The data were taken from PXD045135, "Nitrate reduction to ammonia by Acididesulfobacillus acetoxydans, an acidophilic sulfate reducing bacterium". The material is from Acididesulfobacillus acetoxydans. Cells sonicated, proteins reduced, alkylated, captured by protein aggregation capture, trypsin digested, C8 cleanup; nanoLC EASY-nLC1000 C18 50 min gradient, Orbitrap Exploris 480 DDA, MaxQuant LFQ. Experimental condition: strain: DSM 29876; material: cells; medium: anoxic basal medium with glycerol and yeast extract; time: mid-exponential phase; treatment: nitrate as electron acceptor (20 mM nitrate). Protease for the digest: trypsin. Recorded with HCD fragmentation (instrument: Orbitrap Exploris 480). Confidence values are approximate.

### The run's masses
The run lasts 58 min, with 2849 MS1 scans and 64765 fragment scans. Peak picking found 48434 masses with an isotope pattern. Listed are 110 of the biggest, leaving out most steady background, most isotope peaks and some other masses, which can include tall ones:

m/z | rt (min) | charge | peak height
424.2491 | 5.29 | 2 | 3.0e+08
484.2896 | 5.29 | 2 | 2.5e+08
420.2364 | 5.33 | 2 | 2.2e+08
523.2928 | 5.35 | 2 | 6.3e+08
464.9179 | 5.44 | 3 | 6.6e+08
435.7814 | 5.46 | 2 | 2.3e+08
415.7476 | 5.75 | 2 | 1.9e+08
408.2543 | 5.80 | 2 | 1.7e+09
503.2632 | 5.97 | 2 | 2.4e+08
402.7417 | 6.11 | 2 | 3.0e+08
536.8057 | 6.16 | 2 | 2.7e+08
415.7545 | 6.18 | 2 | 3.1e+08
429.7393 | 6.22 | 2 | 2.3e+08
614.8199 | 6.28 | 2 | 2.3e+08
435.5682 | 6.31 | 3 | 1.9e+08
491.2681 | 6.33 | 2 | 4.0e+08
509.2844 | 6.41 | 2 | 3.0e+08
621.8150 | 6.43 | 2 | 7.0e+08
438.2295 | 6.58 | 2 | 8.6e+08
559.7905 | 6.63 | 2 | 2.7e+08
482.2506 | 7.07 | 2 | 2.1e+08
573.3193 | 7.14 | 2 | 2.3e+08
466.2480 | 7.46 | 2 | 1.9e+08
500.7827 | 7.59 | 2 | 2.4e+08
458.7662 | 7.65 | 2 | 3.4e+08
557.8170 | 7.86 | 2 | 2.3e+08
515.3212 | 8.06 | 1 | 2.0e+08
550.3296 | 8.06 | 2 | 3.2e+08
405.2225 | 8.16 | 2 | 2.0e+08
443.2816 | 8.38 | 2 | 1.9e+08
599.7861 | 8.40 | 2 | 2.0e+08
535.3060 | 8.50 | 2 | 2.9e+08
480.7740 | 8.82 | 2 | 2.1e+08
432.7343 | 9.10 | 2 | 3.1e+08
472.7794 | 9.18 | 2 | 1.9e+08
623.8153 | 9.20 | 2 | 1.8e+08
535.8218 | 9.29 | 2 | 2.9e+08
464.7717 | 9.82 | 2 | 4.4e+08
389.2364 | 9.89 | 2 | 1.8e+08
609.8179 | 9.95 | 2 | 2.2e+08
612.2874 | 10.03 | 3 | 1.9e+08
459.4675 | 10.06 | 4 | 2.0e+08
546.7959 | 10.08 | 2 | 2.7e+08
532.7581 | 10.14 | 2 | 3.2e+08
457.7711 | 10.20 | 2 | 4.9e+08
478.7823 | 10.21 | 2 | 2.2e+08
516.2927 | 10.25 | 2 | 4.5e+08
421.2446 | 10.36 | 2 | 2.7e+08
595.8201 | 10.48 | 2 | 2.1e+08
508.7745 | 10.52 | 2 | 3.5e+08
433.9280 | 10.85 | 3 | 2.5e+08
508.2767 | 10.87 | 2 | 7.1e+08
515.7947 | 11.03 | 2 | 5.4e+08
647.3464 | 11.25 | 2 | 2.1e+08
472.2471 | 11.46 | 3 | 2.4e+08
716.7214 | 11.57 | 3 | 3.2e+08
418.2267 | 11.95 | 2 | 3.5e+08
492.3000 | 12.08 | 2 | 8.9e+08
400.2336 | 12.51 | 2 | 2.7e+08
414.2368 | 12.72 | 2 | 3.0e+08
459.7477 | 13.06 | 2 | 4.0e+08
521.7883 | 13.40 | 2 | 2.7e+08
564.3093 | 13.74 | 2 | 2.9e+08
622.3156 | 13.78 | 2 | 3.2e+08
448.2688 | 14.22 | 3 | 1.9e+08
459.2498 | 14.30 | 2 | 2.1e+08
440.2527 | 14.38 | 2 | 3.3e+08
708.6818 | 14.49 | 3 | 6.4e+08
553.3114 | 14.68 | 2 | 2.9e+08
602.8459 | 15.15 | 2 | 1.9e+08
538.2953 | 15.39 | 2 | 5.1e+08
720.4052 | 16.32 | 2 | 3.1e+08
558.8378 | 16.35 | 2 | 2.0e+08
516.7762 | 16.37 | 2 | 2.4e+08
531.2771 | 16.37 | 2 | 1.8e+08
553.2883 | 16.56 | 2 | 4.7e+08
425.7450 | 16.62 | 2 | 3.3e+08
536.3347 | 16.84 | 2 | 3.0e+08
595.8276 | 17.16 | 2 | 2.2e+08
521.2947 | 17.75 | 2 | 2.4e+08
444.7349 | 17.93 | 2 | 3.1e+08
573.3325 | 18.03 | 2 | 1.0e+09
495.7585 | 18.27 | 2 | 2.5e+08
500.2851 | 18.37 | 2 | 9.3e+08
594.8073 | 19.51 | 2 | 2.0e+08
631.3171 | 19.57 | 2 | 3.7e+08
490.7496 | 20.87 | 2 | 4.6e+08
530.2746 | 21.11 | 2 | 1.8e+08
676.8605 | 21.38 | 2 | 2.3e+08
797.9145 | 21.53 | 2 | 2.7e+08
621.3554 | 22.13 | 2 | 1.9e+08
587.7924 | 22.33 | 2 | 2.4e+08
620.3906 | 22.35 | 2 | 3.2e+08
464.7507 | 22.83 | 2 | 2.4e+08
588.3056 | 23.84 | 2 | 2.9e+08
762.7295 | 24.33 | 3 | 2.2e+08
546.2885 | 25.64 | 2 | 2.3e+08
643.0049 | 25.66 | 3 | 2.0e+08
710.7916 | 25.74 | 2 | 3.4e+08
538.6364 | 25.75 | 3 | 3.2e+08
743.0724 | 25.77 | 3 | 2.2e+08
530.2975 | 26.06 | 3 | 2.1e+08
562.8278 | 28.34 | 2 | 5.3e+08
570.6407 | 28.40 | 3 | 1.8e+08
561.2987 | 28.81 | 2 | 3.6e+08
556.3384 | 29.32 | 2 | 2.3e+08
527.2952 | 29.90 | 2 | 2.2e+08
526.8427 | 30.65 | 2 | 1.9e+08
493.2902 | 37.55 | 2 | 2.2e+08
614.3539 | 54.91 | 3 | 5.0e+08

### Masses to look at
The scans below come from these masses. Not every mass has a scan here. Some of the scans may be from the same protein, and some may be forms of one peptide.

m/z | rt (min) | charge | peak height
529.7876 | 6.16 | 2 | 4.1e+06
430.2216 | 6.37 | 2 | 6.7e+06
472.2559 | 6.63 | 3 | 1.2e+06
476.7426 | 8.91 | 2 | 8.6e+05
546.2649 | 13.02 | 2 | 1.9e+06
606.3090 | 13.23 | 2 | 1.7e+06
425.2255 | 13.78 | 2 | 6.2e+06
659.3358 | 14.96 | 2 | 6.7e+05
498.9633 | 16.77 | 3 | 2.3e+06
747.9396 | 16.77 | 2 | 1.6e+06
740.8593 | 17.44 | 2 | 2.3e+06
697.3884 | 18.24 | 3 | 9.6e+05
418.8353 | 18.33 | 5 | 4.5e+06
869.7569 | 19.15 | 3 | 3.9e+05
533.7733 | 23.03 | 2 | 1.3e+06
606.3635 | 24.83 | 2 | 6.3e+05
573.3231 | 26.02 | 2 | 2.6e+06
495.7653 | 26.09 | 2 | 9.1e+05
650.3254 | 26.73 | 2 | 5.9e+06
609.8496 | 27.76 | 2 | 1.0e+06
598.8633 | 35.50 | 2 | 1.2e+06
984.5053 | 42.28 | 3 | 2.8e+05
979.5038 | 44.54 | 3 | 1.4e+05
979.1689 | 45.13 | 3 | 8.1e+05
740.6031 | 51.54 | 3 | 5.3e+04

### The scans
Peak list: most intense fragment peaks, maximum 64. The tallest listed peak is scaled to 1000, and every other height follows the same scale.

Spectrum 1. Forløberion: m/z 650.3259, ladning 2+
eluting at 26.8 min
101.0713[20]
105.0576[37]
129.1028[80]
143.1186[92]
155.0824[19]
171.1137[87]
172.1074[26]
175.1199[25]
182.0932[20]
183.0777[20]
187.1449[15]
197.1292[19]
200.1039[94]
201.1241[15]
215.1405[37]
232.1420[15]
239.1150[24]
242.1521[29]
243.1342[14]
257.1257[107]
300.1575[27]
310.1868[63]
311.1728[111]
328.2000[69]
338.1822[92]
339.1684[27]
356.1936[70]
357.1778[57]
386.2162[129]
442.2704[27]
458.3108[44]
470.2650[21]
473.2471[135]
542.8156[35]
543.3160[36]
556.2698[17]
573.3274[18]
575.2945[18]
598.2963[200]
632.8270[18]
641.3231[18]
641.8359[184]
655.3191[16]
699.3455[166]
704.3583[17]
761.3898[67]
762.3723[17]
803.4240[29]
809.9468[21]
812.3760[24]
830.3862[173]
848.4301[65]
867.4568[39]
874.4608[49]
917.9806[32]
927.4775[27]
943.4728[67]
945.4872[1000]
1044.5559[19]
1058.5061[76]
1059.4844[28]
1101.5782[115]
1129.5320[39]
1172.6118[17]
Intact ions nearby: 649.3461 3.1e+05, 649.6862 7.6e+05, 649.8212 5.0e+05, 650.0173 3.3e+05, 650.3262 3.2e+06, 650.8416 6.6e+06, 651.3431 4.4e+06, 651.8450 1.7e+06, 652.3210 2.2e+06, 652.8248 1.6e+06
Matched peaks: 175.1199 -> y1 +R | 232.1420 -> y2 +G | 386.2162 -> y4 +GP | 598.2963 -> y6 +PD | 699.3455 -> y7 +T | 830.3862 -> y8 +M | 943.4728 -> y9 +L | 1058.5061 -> y10 +D | 1129.5320 -> y11 +A | 171.1137 -> b2 +GL | 242.1521 -> b3 +A | 357.1778 -> b4 +D | 470.2650 -> b5 +L | 812.3760 -> y8-H2O | 556.2698 -> y11-H2O^2 | 339.1684 -> b4-H2O | 143.1186 -> a2 | 442.2704 -> a5 | 641.3231 -> precursor-H2O^2 | 300.1575 -> LAD internal
Suggested sequence: GLADLMTPDGPGR (99%)
From: Succinate-CoA ligase (ADP-forming) (DEACI_2821, A0A8S0X6C8)

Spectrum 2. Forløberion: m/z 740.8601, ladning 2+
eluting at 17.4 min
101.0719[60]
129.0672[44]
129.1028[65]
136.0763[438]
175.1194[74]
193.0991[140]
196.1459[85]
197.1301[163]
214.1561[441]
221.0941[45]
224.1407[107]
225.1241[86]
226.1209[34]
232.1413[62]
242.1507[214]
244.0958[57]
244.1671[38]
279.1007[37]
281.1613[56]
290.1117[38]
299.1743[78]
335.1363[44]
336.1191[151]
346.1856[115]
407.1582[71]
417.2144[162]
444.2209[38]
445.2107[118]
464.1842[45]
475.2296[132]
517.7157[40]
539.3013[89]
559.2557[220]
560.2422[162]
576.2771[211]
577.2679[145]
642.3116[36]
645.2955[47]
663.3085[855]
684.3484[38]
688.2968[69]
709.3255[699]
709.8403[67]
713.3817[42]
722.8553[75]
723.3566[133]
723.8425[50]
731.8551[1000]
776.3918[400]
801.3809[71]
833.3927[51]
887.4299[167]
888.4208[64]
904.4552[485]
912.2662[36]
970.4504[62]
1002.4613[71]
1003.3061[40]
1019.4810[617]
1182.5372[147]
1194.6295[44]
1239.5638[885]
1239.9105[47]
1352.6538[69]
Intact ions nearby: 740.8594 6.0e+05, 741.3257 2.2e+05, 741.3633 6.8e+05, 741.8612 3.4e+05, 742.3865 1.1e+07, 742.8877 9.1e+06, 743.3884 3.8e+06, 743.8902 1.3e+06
Matched peaks: 175.1194 -> y1 +R | 232.1413 -> y2 +G | 346.1856 -> y3 +N | 475.2296 -> y4 +E | 576.2771 -> y5 +T | 663.3085 -> y6 +S | 776.3918 -> y7 +L | 904.4552 -> y8 +Q | 1019.4810 -> y9 +D | 1182.5372 -> y10 +Y | 1239.5638 -> y11 +G | 1352.6538 -> y12 +L | 242.1507 -> b2 +QL | 299.1743 -> b3 +G | 577.2679 -> b5 +YD | 645.2955 -> y6-H2O | 1002.4613 -> y9-NH3 | 224.1407 -> b2-H2O | 225.1241 -> b2-NH3 | 281.1613 -> b3-H2O | 444.2209 -> b4-H2O | 445.2107 -> b4-NH3 | 559.2557 -> b5-H2O | 560.2422 -> b5-NH3 | 688.2968 -> b6-NH3 | 801.3809 -> b7-NH3 | 887.4299 -> b8-H2O | 888.4208 -> b8-NH3 | 101.0719 -> a1 | 214.1561 -> a2 | 731.8551 -> precursor-H2O^2 | 193.0991 -> GY-CO internal | 221.0941 -> GY internal | 244.0958 -> DQ internal | 279.1007 -> YD internal | 336.1191 -> GYD internal | 407.1582 -> YDQ internal | 136.0763 -> imm(Y)
Suggested sequence: QLGYDQLSTENGR (99%)
From: Phosphatidylethanolamine N-methyltransferase (DEACI_2484, A0A8S0Y393)

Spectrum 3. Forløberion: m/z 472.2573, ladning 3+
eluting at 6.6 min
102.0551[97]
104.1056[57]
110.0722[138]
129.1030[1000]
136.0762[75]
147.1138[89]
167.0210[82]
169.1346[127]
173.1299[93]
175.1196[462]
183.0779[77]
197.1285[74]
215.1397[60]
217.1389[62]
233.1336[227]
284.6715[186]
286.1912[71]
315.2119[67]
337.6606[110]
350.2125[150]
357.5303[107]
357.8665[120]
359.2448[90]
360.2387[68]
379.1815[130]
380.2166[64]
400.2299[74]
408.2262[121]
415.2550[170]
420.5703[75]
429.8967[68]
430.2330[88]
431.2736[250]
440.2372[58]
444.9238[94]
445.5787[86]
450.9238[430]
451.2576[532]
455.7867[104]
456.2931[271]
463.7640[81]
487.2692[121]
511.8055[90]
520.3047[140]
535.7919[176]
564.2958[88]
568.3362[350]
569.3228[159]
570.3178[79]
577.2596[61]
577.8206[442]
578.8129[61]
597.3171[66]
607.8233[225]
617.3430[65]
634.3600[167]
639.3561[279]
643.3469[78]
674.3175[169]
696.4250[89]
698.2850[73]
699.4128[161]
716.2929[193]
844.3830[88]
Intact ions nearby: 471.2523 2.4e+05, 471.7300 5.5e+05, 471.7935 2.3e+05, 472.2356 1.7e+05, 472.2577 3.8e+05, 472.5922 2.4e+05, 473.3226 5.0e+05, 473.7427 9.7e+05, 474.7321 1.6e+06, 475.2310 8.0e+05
Matched peaks: 147.1138 -> y1 +K | 360.2387 -> y3 +GR | 431.2736 -> y4 +A | 568.3362 -> y5 +H | 284.6715 -> y5^2 | 696.4250 -> y6 +K | 455.7867 -> y8^2 +TL | 520.3047 -> y9^2 +E | 577.8206 -> y10^2 +D | 634.3600 -> y11^2 +L | 129.1030 -> y1-H2O | 286.1912 -> y2-NH3 | 197.1285 -> b2-CH4SO | 233.1336 -> a2 | 450.9238 -> precursor-CH4SO^3 | 102.0551 -> imm(E) | 110.0722 -> imm(H) | 451.2576 -> precursor-CH4SO^3 M+1
Suggested sequence: M(ox)LDETLKHAGRK (99%)
From: 50S ribosomal protein L30e-like (DEACI_0787, A0A8S0Y1Z5)

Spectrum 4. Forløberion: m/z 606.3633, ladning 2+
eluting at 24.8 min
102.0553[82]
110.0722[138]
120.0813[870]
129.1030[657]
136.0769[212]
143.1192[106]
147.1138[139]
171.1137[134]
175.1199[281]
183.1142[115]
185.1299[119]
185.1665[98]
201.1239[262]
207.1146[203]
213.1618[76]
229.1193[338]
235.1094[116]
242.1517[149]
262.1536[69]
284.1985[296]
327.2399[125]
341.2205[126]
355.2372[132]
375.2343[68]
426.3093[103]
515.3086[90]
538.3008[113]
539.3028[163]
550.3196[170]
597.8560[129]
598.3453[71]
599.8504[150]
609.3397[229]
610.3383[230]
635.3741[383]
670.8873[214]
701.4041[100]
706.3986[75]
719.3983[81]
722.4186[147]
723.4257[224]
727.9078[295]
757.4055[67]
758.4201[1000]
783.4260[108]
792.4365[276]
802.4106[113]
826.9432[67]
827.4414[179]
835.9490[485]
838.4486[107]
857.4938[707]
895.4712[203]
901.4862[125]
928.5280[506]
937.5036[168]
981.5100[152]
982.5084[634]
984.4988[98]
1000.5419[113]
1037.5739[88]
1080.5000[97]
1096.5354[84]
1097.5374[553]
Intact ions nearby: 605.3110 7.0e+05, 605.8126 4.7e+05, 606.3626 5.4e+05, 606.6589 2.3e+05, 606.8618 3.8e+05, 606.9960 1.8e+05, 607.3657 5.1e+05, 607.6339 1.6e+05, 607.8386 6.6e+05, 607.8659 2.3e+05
Matched peaks: 175.1199 -> y1 +R | 701.4041 -> y6 | 758.4201 -> y7 +G | 857.4938 -> y8 +V | 928.5280 -> y9 +A | 171.1137 -> b2 +LG | 284.1985 -> b3 +L | 355.2372 -> b4 +A | 143.1192 -> a2 | 327.2399 -> a4 | 597.8560 -> precursor-NH3^2 | 242.1517 -> GLA internal | 341.2205 -> GLAV internal | 102.0553 -> imm(E)
Suggested sequence: LGLAVGNAEVIR (99%)
From: Aminotransferase class I and II (DEACI_1389, A0A8S0WXN3)

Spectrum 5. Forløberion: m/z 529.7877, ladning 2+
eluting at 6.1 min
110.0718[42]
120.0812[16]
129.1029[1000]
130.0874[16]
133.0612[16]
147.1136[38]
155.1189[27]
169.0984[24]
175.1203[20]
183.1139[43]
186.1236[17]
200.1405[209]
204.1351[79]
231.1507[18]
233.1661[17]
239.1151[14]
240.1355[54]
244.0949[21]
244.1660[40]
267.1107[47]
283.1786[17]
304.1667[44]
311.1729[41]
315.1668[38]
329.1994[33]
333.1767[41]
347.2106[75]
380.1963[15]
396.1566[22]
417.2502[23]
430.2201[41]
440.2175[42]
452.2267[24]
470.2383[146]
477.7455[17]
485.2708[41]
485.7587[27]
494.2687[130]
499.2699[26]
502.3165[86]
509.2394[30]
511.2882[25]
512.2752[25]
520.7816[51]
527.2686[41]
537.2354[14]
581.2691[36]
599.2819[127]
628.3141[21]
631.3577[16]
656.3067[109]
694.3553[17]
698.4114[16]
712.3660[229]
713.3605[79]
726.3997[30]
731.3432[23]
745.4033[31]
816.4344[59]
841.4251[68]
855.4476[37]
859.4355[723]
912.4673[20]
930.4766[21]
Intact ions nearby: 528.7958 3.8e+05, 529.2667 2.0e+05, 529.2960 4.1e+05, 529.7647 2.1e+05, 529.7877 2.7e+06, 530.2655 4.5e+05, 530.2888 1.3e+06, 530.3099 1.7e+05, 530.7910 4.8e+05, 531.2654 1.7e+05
Matched peaks: 147.1136 -> y1 +K | 204.1351 -> y2 +G | 333.1767 -> y3 +E | 470.2383 -> y4 +H | 599.2819 -> y5 +E | 712.3660 -> y6 +L | 859.4355 -> y7 +F | 430.2201 -> y7^2 | 494.2687 -> y8^2 +K | 200.1405 -> b2 +AK | 347.2106 -> b3 +F | 726.3997 -> b6 +LEH | 855.4476 -> b7 +E | 912.4673 -> b8 +G | 129.1029 -> y1-H2O | 130.0874 -> y1-NH3 | 186.1236 -> y2-H2O | 315.1668 -> y3-H2O | 452.2267 -> y4-H2O | 581.2691 -> y5-H2O | 694.3553 -> y6-H2O | 841.4251 -> y7-H2O | 485.7587 -> y8-NH3^2 | 183.1139 -> b2-NH3 | 329.1994 -> b3-H2O | 520.7816 -> precursor-H2O^2 | 239.1151 -> EH-CO internal | 267.1107 -> EH internal | 380.1963 -> LEH internal | 396.1566 -> EHE internal | 509.2394 -> LEHE internal | 110.0718 -> imm(H) | 120.0812 -> imm(F)
Suggested sequence: AKFLEHEGK (99%)
From: Succinate-CoA ligase (ADP-forming) (DEACI_2821, A0A8S0X6C8)

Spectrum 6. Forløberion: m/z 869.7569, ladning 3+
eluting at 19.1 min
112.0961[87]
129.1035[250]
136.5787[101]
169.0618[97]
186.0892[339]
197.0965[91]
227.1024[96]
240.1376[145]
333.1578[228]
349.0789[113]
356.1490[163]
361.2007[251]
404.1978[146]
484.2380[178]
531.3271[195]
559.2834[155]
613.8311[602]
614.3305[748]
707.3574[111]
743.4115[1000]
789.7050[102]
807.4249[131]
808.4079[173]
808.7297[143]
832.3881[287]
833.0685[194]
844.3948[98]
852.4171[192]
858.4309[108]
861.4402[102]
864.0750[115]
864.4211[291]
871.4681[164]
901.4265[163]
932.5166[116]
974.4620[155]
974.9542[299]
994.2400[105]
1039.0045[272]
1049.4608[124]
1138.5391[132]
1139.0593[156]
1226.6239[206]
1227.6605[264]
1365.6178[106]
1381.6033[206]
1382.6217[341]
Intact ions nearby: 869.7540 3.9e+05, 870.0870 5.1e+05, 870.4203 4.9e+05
Matched peaks: 531.3271 -> y5 | 743.4115 -> y7 +PD | 1226.6239 -> y11 | 613.8311 -> y11^2 | 974.4620 -> y18^2 | 186.0892 -> b2 +GQ | 333.1578 -> b3 +F | 404.1978 -> b4 +A | 807.4249 -> b7 +QKF | 1381.6033 -> b13 | 169.0618 -> b2-NH3 | 1049.4608 -> b10-NH3 | 864.0750 -> precursor-NH3^3 | 356.1490 -> EPE internal | 614.3305 -> y11^2 M+1
Suggested sequence: GQFAQKFGSDEGEPEEKPDVSGRI (90%)
From: 4TM region of DNA translocase FtsK/SpoIIIE (DEACI_0382, A0A8S0XZI9)

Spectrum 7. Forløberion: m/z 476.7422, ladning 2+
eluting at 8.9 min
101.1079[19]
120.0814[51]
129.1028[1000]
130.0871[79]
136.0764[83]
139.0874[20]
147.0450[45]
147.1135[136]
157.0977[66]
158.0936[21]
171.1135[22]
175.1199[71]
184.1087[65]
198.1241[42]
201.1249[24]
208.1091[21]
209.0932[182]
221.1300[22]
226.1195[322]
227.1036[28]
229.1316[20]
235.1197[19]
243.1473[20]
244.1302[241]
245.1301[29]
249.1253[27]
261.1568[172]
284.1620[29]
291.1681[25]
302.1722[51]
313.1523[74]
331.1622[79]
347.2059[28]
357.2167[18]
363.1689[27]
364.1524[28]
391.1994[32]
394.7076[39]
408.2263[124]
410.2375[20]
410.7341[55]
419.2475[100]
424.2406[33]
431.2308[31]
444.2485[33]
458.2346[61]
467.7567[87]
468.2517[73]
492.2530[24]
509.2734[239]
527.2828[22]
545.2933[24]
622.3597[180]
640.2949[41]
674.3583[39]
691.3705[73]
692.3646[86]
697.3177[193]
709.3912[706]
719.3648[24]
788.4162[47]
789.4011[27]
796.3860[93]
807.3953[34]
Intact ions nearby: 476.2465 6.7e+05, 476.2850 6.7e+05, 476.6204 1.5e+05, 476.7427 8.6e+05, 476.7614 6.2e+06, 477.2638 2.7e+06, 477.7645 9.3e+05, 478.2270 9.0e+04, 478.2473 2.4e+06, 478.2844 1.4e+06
Matched peaks: 147.1135 -> y1 +K | 291.1681 -> y3 +GS | 640.2949 -> y6 +GYE | 697.3177 -> y7 +G | 796.3860 -> y8 +V | 157.0977 -> b2 +GV | 130.0871 -> y1-NH3 | 139.0874 -> b2-H2O | 129.1028 -> a2 | 101.1079 -> imm(K) | 136.0764 -> imm(Y)
Suggested sequence: GVVGGYEGSK (99%)
From: 4TM region of DNA translocase FtsK/SpoIIIE (DEACI_0382, A0A8S0XZI9)
Apparently also in the isolation window: DKSITFNK (2+, m/z 476.76): 244.1302 -> b2 | 261.1568 -> y2 | 331.1622 -> b3 | 408.2263 -> y3 | 444.2485 -> b4 | 509.2734 -> y4 | 545.2933 -> b5 | 622.3597 -> y5 | 692.3646 -> b6 | 709.3912 -> y6

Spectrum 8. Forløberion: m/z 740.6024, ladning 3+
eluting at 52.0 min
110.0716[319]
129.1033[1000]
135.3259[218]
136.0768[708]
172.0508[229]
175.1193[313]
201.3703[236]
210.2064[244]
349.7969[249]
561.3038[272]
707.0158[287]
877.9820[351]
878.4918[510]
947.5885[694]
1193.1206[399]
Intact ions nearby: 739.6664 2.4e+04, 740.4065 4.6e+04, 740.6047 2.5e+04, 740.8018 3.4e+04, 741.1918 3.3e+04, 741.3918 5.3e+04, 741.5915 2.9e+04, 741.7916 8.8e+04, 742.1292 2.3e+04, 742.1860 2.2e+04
Matched peaks: -
Suggested sequence: no peptide assigned

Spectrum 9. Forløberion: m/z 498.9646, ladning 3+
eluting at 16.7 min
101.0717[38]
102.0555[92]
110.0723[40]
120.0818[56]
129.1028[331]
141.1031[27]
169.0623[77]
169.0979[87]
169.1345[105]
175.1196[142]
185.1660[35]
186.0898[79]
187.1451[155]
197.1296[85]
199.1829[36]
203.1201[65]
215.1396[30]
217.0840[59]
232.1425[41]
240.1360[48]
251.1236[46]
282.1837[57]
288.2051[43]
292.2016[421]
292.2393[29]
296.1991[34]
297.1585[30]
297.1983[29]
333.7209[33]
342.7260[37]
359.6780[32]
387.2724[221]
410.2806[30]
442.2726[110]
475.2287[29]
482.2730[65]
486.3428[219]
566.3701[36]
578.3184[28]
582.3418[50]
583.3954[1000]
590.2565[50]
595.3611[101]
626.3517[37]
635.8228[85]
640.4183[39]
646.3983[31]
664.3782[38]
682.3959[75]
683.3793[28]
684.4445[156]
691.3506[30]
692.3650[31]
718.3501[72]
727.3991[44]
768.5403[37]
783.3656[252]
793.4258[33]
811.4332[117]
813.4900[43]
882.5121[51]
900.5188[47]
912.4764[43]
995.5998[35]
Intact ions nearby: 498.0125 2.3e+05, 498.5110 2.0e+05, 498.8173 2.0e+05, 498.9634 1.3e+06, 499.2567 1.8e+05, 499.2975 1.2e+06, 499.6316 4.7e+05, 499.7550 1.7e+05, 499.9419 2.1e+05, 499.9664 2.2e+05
Matched peaks: 175.1196 -> y1 +R | 288.2051 -> y2 +I | 387.2724 -> y3 +V | 486.3428 -> y4 +V | 583.3954 -> y5 +P | 292.2016 -> y5^2 | 684.4445 -> y6 +T | 342.7260 -> y6^2 | 813.4900 -> y7 +E | 900.5188 -> y8 +S | 186.0898 -> b2 +GQ | 482.2730 -> b5 +KPA | 595.3611 -> b6 +L | 682.3959 -> b7 +S | 811.4332 -> b8 +E | 912.4764 -> b9 +T | 566.3701 -> y5-NH3 | 333.7209 -> y6-H2O^2 | 882.5121 -> y8-H2O | 995.5998 -> y9-H2O | 582.3418 -> y11-H2O^2 | 646.3983 -> y12-H2O^2 | 169.0623 -> b2-NH3 | 297.1585 -> b3-NH3 | 664.3782 -> b7-H2O | 793.4258 -> b8-H2O | 141.1031 -> PA-CO internal | 169.0979 -> PA internal | 169.1345 -> PV-CO internal | 197.1296 -> PV internal | 217.0840 -> SE internal | 282.1837 -> PAL internal | 296.1991 -> PVV internal | 410.2806 -> KPAL internal | 101.0717 -> imm(Q) | 102.0555 -> imm(E)
Suggested sequence: GQKPALSETPVVIR (99%)
From: 4TM region of DNA translocase FtsK/SpoIIIE (DEACI_0382, A0A8S0XZI9)

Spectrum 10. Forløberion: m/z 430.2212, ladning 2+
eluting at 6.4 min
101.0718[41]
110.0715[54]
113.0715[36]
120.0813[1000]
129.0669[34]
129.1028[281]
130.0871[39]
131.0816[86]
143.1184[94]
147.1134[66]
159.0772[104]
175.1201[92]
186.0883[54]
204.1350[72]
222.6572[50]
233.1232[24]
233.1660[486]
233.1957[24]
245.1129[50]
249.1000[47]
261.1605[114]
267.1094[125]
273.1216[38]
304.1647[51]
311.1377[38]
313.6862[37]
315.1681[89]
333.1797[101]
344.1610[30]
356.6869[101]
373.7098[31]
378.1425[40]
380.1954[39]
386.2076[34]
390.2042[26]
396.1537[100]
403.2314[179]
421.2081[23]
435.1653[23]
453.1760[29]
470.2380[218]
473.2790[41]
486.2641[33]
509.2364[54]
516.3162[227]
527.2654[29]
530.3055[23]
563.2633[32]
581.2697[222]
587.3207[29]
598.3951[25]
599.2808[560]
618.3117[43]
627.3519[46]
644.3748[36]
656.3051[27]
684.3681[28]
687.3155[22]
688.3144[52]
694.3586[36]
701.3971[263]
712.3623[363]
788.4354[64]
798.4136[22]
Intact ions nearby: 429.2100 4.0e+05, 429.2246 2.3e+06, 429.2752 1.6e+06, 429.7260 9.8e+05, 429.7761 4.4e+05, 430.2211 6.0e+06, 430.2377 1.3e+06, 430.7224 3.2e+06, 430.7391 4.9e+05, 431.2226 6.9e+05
Relative to scan 5, this peptide measures about 199.13 Da lighter. Recurring here: scan 5's y1, y2, y3, y4, y5 and y6. Shifted by that mass: scan 5's b6 to 527.2654 (b4 here), b7 to 656.3051 (b5 here).
Matched peaks: 147.1134 -> y1 +K | 204.1350 -> y2 +G | 333.1797 -> y3 +E | 470.2380 -> y4 +H | 599.2808 -> y5 +E | 712.3623 -> y6 +L | 356.6869 -> y6^2 | 261.1605 -> b2 +FL | 390.2042 -> b3 +E | 527.2654 -> b4 +H | 656.3051 -> b5 +E | 129.1028 -> y1-H2O | 130.0871 -> y1-NH3 | 315.1681 -> y3-H2O | 581.2697 -> y5-H2O | 694.3586 -> y6-H2O | 233.1660 -> a2 | 249.1000 -> EH-H2O internal | 267.1094 -> EH internal | 378.1425 -> EHE-H2O internal | 380.1954 -> LEH internal | 396.1537 -> EHE internal | 453.1760 -> EHEG internal | 509.2364 -> LEHE internal | 110.0715 -> imm(H) | 120.0813 -> imm(F)
Suggested sequence: FLEHEGK (99%)
From: Succinate-CoA ligase (ADP-forming) (DEACI_2821, A0A8S0X6C8)
Apparently also in the isolation window: ASGQIVER (2+, m/z 430.24): 159.0772 -> b2 | 175.1201 -> y1 | 304.1647 -> y2 | 344.1610 -> b4 | 403.2314 -> y3 | 516.3162 -> y4 | 644.3748 -> y5 | 701.3971 -> y6

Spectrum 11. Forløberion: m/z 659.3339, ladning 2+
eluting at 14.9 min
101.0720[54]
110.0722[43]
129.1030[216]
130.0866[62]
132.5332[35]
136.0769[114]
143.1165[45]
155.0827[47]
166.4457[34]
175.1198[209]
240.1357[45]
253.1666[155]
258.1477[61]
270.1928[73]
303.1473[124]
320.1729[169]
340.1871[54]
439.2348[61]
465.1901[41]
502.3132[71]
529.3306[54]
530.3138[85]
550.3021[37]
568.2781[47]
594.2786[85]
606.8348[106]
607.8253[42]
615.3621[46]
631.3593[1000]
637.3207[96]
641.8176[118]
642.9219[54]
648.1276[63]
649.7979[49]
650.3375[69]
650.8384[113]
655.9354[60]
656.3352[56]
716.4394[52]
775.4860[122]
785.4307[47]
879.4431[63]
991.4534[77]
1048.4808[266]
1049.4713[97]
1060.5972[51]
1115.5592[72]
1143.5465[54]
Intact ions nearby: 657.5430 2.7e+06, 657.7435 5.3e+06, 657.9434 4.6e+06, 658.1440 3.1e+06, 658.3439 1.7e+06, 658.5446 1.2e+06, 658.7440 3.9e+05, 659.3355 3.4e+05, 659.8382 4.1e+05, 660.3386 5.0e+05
Matched peaks: 175.1198 -> y1 +R | 439.2348 -> y3 +TY | 568.2781 -> y4 +E | 991.4534 -> y7 +PYY | 1048.4808 -> y8 +G | 270.1928 -> b2 +LR | 879.4431 -> b7 | 1143.5465 -> b9 +TY | 320.1729 -> y2-H2O | 594.2786 -> y9-NH3^2 | 253.1666 -> b2-NH3 | 1115.5592 -> a9 | 650.3375 -> precursor-H2O^2 | 136.0769 -> imm(Y)
Suggested sequence: LRGPYYETYR (99%)
From: Looped-hinge helix DNA binding domain, AbrB (DEACI_1299, A0A8S0XB15)

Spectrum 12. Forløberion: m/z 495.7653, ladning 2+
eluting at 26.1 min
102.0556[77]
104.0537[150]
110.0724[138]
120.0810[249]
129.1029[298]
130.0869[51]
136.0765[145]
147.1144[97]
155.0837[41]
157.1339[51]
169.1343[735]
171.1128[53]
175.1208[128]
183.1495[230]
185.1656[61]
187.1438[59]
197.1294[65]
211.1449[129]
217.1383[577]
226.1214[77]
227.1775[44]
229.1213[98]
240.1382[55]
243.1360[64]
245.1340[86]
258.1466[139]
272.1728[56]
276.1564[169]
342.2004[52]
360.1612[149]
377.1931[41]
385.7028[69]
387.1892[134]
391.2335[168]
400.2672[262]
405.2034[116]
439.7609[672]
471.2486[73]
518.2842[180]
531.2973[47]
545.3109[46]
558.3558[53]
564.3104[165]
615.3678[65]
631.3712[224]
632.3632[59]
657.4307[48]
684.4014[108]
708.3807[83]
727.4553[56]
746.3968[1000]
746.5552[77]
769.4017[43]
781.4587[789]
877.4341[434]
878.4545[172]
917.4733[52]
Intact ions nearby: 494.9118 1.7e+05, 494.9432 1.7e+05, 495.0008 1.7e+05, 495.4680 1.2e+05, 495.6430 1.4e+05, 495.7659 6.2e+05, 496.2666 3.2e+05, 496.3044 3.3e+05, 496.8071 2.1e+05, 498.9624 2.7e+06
Matched peaks: 147.1144 -> y1 +K | 276.1564 -> y2 +E | 405.2034 -> y3 +E | 518.2842 -> y4 +L | 631.3712 -> y5 +L | 746.3968 -> y6 +D | 877.4341 -> y7 +M | 245.1340 -> b2 +LM | 360.1612 -> b3 +D | 129.1029 -> y1-H2O | 130.0869 -> y1-NH3 | 258.1466 -> y2-H2O | 387.1892 -> y3-H2O | 217.1383 -> a2 | 471.2486 -> DLLE internal | 102.0556 -> imm(E) | 104.0537 -> imm(M)
Suggested sequence: LMDLLEEK (99%)
From: 4TM region of DNA translocase FtsK/SpoIIIE (DEACI_0382, A0A8S0XZI9)

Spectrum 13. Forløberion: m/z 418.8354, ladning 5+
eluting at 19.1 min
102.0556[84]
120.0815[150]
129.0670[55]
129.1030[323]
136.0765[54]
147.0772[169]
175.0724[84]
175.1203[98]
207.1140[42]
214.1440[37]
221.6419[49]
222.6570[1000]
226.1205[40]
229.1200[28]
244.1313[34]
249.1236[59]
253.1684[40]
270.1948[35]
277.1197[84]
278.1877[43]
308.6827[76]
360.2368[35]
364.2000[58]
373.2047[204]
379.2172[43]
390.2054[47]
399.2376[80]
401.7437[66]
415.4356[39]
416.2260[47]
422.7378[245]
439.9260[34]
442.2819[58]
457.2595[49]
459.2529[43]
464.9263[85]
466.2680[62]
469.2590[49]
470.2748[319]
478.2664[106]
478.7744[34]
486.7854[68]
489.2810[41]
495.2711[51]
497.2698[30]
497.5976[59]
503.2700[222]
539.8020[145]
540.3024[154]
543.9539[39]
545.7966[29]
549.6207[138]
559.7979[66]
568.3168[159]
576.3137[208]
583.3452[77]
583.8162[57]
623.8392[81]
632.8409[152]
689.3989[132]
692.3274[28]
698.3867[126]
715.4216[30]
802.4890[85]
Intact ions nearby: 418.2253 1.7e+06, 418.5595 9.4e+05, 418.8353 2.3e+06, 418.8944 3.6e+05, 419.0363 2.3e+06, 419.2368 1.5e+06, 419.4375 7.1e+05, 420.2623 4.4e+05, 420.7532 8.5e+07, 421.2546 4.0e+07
Matched peaks: 175.1203 -> y1 +R | 539.8020 -> y9^2 | 568.3168 -> y10^2 +G | 379.2172 -> y10^3 | 464.9263 -> y12^3 +EK | 698.3867 -> b6 | 478.2664 -> b8^2 +EK | 495.2711 -> b13^3 | 559.7979 -> y10-NH3^2 | 623.8392 -> y11-NH3^2 | 249.1236 -> b4-NH3^2 | 469.2590 -> b8-H2O^2 | 415.4356 -> precursor-NH3^5 | 102.0556 -> imm(E) | 136.0765 -> imm(Y) | 540.3024 -> y9^2 M+1
Suggested sequence: QTQRALEKGSVERVYVAR (90%)
From: 50S ribosomal protein L30e-like (DEACI_0787, A0A8S0Y1Z5)
Apparently also in the isolation window: SSFELLSEGRK (3+, m/z 418.23): 175.0724 -> b2 | 360.2368 -> y3 | 489.2810 -> y4 | 576.3137 -> y5 | 689.3989 -> y6

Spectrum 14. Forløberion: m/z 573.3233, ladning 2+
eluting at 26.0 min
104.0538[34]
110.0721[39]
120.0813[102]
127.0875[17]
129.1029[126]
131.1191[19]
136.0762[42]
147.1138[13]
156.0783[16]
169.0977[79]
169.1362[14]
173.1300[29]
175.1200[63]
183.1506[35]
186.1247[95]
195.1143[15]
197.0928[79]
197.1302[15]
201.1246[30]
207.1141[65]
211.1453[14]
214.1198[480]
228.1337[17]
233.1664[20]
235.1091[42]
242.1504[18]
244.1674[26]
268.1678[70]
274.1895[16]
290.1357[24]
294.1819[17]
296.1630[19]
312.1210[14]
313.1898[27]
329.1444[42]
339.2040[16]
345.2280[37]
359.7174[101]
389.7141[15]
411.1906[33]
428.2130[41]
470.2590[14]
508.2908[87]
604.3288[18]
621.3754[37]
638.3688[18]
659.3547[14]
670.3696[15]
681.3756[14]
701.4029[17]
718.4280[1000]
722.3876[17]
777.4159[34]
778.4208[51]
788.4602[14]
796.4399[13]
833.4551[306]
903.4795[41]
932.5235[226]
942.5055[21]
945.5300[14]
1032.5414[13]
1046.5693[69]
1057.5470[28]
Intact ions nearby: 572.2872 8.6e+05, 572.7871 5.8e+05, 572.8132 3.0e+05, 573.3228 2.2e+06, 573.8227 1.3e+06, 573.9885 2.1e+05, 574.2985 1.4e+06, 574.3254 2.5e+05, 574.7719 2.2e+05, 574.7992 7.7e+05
Matched peaks: 175.1200 -> y1 +R | 345.2280 -> y3 +GL | 508.2908 -> y4 +Y | 621.3754 -> y5 +I | 718.4280 -> y6 +P | 359.7174 -> y6^2 | 833.4551 -> y7 +D | 932.5235 -> y8 +V | 1046.5693 -> y9 +N | 214.1198 -> b2 +VN | 313.1898 -> b3 +V | 428.2130 -> b4 +D | 701.4029 -> y6-NH3 | 197.0928 -> b2-NH3 | 296.1630 -> b3-NH3 | 411.1906 -> b4-NH3 | 186.1247 -> a2 | 183.1506 -> PI-CO internal | 211.1453 -> PI internal | 136.0762 -> imm(Y)
Suggested sequence: VNVDPIYGLR (99%)
From: Succinate-CoA ligase (ADP-forming) (DEACI_2821, A0A8S0X6C8)

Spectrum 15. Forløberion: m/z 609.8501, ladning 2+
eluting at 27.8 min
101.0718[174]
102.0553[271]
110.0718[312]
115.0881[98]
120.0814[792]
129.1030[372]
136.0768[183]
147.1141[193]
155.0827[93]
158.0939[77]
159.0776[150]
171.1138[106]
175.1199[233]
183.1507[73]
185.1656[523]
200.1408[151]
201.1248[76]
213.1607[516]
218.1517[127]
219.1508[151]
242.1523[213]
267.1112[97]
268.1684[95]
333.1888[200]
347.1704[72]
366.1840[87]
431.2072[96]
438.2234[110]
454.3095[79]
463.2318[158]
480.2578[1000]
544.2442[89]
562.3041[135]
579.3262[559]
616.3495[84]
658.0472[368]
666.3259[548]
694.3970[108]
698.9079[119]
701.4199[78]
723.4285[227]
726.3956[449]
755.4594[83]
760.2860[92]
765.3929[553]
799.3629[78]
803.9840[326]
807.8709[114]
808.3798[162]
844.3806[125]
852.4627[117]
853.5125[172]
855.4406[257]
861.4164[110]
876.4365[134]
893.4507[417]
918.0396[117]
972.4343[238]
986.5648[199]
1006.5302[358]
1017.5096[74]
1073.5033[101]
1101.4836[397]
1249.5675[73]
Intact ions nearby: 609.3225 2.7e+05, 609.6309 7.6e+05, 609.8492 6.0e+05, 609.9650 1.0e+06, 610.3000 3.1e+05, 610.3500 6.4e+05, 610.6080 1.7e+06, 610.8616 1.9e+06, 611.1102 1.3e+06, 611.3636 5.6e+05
Matched peaks: 175.1199 -> y1 +R | 333.1888 -> y3 +SA | 480.2578 -> y4 +F | 666.3259 -> y6 +GE | 765.3929 -> y7 +V | 893.4507 -> y8 +Q | 1006.5302 -> y9 +L | 213.1607 -> b2 +VL | 454.3095 -> b4 +LQ | 158.0939 -> y1-NH3 | 463.2318 -> y4-NH3 | 438.2234 -> y8-H2O^2 | 185.1656 -> a2 | 159.0776 -> SA internal | 242.1523 -> LQ internal | 101.0718 -> imm(Q) | 102.0553 -> imm(E) | 120.0814 -> imm(F)
Suggested sequence: VLLQVGEFSAR (99%)
From: Phosphatidylethanolamine N-methyltransferase (DEACI_2484, A0A8S0Y393)

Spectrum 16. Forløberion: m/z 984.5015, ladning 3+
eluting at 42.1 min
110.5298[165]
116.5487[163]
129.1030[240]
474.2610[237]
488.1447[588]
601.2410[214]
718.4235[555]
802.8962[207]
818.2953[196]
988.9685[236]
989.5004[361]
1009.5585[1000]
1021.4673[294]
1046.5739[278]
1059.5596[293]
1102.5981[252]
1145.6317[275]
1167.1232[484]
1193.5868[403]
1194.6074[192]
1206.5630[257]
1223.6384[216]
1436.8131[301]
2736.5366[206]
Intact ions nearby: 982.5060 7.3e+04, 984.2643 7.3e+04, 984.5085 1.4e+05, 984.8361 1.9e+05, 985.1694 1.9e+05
Matched peaks: 718.4235 -> y6 | 1046.5739 -> y9 +NVD | 1145.6317 -> y10 +V | 1436.8131 -> y12 +YK | 1009.5585 -> y17^2 | 1102.5981 -> y19^2 +SV | 1167.1232 -> y20^2 +E | 488.1447 -> b5-H2O
Suggested sequence: EGGM(ox)DIESVPEELIYKVNVDPIYGLR (90%)
From: Succinate-CoA ligase (ADP-forming) (DEACI_2821, A0A8S0X6C8)

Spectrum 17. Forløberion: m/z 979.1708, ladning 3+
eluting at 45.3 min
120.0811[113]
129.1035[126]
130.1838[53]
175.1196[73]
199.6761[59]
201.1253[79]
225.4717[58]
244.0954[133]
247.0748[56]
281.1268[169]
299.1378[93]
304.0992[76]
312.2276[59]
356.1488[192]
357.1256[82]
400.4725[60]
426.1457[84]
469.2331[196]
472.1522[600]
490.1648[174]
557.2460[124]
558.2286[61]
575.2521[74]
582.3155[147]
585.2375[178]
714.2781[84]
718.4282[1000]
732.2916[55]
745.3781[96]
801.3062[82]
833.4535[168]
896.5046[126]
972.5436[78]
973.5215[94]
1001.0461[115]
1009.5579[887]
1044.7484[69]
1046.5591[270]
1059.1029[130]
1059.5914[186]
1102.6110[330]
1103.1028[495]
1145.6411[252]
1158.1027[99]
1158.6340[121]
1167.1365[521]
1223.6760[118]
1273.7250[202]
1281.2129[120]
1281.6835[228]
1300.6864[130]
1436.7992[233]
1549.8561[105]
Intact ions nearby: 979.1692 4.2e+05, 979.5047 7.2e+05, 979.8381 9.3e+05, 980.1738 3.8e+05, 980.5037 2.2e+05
Relative to scan 16, this peptide measures about 15.99 Da lighter. The peaks in common include that scan's y6, y9, y10, y12, y17^2, y19^2 and y20^2.
Matched peaks: 175.1196 -> y1 +R | 718.4282 -> y6 | 833.4535 -> y7 +D | 1046.5591 -> y9 +NV | 1145.6411 -> y10 +V | 1273.7250 -> y11 +K | 1436.7992 -> y12 +Y | 1549.8561 -> y13 +I | 896.5046 -> y15^2 +EL | 1009.5579 -> y17^2 +PE | 1059.1029 -> y18^2 +V | 1102.6110 -> y19^2 +S | 1167.1365 -> y20^2 +E | 1223.6760 -> y21^2 +I | 244.0954 -> b3 +EGG | 490.1648 -> b5 +MD | 732.2916 -> b7 +IE | 1001.0461 -> y17-NH3^2 | 1158.6340 -> y20-NH3^2 | 357.1256 -> b4-H2O | 472.1522 -> b5-H2O | 585.2375 -> b6-H2O | 714.2781 -> b7-H2O | 801.3062 -> b8-H2O | 247.0748 -> MD internal | 304.0992 -> GMD internal | 356.1488 -> PEE internal | 469.2331 -> PEEL internal | 582.3155 -> PEELI internal | 745.3781 -> PEELIY internal
Suggested sequence: EGGMDIESVPEELIYKVNVDPIYGLR (99%)
From: Succinate-CoA ligase (ADP-forming) (DEACI_2821, A0A8S0X6C8)

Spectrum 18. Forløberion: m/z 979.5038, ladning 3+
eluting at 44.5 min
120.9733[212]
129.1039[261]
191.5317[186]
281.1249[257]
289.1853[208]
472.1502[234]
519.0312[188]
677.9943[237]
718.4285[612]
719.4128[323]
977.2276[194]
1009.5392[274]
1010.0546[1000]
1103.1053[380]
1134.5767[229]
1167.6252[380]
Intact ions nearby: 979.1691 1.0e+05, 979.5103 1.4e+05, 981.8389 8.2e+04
Matched peaks: 718.4285 -> y6 | 1010.0546 -> y17^2 | 1103.1053 -> y19^2 +SV | 1167.6252 -> y20^2 +E | 472.1502 -> b5-H2O
Suggested sequence: EGGMDIESVPEELIYKVN(deam)VDPIYGLR (40%)
From: Succinate-CoA ligase (ADP-forming) (DEACI_2821, A0A8S0X6C8), if the peptide is right

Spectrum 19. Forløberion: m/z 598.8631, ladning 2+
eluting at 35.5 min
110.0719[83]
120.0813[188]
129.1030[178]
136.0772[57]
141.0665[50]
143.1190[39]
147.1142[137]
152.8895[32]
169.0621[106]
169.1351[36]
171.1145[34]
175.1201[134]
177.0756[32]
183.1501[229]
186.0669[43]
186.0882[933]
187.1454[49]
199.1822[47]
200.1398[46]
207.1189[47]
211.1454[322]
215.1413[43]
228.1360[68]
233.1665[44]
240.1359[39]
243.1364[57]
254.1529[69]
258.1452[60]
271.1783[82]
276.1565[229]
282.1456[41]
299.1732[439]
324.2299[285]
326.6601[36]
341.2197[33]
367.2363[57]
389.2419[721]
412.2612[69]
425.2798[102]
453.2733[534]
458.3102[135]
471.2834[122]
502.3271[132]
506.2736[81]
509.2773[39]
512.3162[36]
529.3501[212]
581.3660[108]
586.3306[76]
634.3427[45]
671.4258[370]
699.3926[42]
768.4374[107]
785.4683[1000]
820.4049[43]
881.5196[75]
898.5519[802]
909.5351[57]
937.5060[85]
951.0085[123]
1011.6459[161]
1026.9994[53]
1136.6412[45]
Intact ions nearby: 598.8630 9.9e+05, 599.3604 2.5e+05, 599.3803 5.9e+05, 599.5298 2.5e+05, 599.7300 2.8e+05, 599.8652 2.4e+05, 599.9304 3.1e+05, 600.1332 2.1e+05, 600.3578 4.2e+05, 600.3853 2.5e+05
Matched peaks: 175.1201 -> y1 +R | 458.3102 -> y4 +GLL | 529.3501 -> y5 +A | 671.4258 -> y7 +AA | 785.4683 -> y8 +N | 898.5519 -> y9 +L | 1011.6459 -> y10 +I | 186.0882 -> b2 +AN | 299.1732 -> b3 +I | 412.2612 -> b4 +L | 512.3162 -> y5-NH3 | 768.4374 -> y8-NH3 | 881.5196 -> y9-NH3 | 169.0621 -> b2-NH3 | 282.1456 -> b3-NH3 | 509.2773 -> b5-NH3 | 271.1783 -> a3 | 143.1190 -> GL-CO internal | 171.1145 -> GL internal | 200.1398 -> NI-CO internal | 228.1360 -> NI internal | 341.2197 -> NIL internal
Suggested sequence: ANILNAAAGLLR (99%)
From: Aldehyde dehydrogenase family (DEACI_3490, A0A8S0WA14)

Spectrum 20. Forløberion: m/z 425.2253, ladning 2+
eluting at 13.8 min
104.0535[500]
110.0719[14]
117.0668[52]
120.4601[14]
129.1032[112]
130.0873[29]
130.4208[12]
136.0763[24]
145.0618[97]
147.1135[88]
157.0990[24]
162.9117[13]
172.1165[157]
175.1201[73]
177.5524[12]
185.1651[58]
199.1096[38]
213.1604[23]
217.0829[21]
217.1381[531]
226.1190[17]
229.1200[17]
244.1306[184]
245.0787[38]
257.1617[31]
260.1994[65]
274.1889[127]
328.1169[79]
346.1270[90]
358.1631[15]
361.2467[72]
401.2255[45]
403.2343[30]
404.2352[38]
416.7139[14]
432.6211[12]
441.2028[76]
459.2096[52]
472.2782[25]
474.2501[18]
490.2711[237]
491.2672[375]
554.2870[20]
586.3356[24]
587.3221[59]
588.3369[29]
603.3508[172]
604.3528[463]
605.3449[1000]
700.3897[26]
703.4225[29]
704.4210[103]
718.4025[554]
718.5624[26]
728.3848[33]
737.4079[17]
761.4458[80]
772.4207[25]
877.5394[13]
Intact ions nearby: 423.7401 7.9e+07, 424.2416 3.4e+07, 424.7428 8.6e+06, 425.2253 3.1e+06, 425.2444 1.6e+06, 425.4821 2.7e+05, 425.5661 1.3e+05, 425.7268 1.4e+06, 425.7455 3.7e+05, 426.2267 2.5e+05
Matched peaks: 147.1135 -> y1 +K | 260.1994 -> y2 +L | 361.2467 -> y3 +T | 718.4025 -> y6 +LDE | 129.1032 -> y1-H2O | 130.0873 -> y1-NH3 | 472.2782 -> y4-H2O | 700.3897 -> y6-H2O | 217.1381 -> a2 | 416.7139 -> precursor-NH3^2 | 328.1169 -> DET-H2O internal | 346.1270 -> DET internal | 358.1631 -> LDE internal | 459.2096 -> LDET internal | 104.0535 -> imm(M)
Suggested sequence: MLDETLK (85%)
From: 50S ribosomal protein L30e-like (DEACI_0787, A0A8S0Y1Z5)

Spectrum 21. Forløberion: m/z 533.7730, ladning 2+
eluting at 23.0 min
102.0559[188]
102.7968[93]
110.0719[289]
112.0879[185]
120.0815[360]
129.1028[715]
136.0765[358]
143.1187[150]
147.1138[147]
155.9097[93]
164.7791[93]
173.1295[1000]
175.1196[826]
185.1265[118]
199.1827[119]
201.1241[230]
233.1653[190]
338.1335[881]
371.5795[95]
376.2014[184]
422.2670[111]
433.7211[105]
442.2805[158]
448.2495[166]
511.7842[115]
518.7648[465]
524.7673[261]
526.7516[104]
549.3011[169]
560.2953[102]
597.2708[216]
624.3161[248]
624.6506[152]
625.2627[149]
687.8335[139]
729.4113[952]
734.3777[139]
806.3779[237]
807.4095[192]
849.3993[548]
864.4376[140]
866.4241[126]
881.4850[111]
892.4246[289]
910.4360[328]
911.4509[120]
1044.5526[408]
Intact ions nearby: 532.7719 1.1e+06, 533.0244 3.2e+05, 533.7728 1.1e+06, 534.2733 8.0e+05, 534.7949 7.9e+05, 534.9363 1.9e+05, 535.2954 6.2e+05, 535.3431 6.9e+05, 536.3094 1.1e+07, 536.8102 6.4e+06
Matched peaks: -
Suggested sequence: unidentified

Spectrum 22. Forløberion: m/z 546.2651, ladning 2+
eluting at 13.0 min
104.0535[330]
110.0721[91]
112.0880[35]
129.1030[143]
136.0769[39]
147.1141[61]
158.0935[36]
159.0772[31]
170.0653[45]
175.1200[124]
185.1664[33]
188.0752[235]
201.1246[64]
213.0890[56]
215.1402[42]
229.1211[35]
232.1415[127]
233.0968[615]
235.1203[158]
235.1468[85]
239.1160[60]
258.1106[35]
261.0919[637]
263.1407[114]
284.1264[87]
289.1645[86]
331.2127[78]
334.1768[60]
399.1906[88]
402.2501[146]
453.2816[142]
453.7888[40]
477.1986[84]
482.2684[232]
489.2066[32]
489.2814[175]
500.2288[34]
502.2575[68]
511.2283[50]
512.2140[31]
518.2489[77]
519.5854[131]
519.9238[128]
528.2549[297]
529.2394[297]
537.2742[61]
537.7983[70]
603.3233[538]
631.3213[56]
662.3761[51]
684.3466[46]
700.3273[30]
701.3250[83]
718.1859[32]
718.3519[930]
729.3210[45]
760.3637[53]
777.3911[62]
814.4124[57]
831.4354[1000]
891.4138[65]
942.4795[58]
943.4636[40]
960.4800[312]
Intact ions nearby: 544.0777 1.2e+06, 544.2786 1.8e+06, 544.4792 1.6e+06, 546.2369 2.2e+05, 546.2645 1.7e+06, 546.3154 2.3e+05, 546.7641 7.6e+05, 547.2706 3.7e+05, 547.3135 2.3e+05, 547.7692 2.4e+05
Matched peaks: 175.1200 -> y1 +R | 232.1415 -> y2 +G | 331.2127 -> y3 +V | 402.2501 -> y4 +A | 489.2814 -> y5 +S | 603.3233 -> y6 +N | 718.3519 -> y7 +D | 831.4354 -> y8 +I | 960.4800 -> y9 +E | 261.0919 -> b2 +ME | 489.2066 -> b4 +ID | 158.0935 -> y1-NH3 | 701.3250 -> y7-NH3 | 814.4124 -> y8-NH3 | 233.0968 -> a2 | 159.0772 -> SA internal | 201.1246 -> ID-CO internal | 229.1211 -> ID internal | 104.0535 -> imm(M) | 112.0880 -> imm(R-NH3)
Suggested sequence: MEIDNSAVGR (99%)
From: Succinate-CoA ligase (ADP-forming) (DEACI_2821, A0A8S0X6C8)

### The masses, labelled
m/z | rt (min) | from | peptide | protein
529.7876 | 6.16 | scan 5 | AKFLEHEGK | Succinate-CoA ligase (ADP-forming) (A0A8S0X6C8)
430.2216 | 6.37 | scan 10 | FLEHEGK | Succinate-CoA ligase (ADP-forming) (A0A8S0X6C8)
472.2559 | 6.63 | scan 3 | M(ox)LDETLKHAGRK | 50S ribosomal protein L30e-like (A0A8S0Y1Z5)
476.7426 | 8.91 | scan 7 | GVVGGYEGSK | 4TM region of DNA translocase FtsK/SpoIIIE (A0A8S0XZI9)
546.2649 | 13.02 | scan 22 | MEIDNSAVGR | Succinate-CoA ligase (ADP-forming) (A0A8S0X6C8)
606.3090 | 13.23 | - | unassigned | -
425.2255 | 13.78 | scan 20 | MLDETLK | 50S ribosomal protein L30e-like (A0A8S0Y1Z5)
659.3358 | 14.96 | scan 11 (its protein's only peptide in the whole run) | LRGPYYETYR | Looped-hinge helix DNA binding domain, AbrB (A0A8S0XB15) (rests on one peptide)
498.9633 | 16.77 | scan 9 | GQKPALSETPVVIR | 4TM region of DNA translocase FtsK/SpoIIIE (A0A8S0XZI9)
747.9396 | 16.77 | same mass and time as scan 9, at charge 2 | GQKPALSETPVVIR | 4TM region of DNA translocase FtsK/SpoIIIE (A0A8S0XZI9)
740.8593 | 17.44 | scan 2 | QLGYDQLSTENGR | Phosphatidylethanolamine N-methyltransferase (A0A8S0Y393)
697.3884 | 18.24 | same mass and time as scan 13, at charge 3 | QTQRALEKGSVERVYVAR | 50S ribosomal protein L30e-like (A0A8S0Y1Z5)
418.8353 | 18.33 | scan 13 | QTQRALEKGSVERVYVAR | 50S ribosomal protein L30e-like (A0A8S0Y1Z5)
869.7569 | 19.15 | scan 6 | GQFAQKFGSDEGEPEEKPDVSGRI | 4TM region of DNA translocase FtsK/SpoIIIE (A0A8S0XZI9)
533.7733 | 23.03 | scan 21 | unassigned | -
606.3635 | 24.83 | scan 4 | LGLAVGNAEVIR | Aminotransferase class I and II (A0A8S0WXN3)
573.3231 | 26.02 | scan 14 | VNVDPIYGLR | Succinate-CoA ligase (ADP-forming) (A0A8S0X6C8)
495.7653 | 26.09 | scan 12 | LMDLLEEK | 4TM region of DNA translocase FtsK/SpoIIIE (A0A8S0XZI9)
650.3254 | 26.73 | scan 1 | GLADLMTPDGPGR | Succinate-CoA ligase (ADP-forming) (A0A8S0X6C8)
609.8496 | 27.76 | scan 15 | VLLQVGEFSAR | Phosphatidylethanolamine N-methyltransferase (A0A8S0Y393)
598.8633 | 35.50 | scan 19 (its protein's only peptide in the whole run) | ANILNAAAGLLR | Aldehyde dehydrogenase family (A0A8S0WA14) (rests on one peptide)
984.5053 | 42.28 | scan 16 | EGGM(ox)DIESVPEELIYKVNVDPIYGLR | Succinate-CoA ligase (ADP-forming) (A0A8S0X6C8)
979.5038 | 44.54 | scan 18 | EGGMDIESVPEELIYKVN(deam)VDPIYGLR (only a guess) | Succinate-CoA ligase (ADP-forming) (A0A8S0X6C8), if the peptide is right
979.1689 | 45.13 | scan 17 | EGGMDIESVPEELIYKVNVDPIYGLR | Succinate-CoA ligase (ADP-forming) (A0A8S0X6C8)
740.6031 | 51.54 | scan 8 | unassigned | -

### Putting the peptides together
- Scans 1, 5, 10, 14, 16, 17 and 22: 6 peptides of Succinate-CoA ligase (ADP-forming) (DEACI_2821, A0A8S0X6C8). These scans cover residues 2-10, 123-148, 208-217 and 377-389 of its 425 residues. Scan 18 may belong here too.
- Scans 2 and 15: 2 peptides of Phosphatidylethanolamine N-methyltransferase (DEACI_2484, A0A8S0Y393). These scans cover residues 24-36 and 59-69 of its 395 residues.
- Scans 3, 13 and 20: 3 peptides of 50S ribosomal protein L30e-like (DEACI_0787, A0A8S0Y1Z5). These scans cover residues 1-12 and 18-35 of its 85 residues.
- Scans 6, 7, 9 and 12: 4 peptides of 4TM region of DNA translocase FtsK/SpoIIIE (DEACI_0382, A0A8S0XZI9). These scans cover residues 234-247, 753-770 and 779-802 of its 802 residues.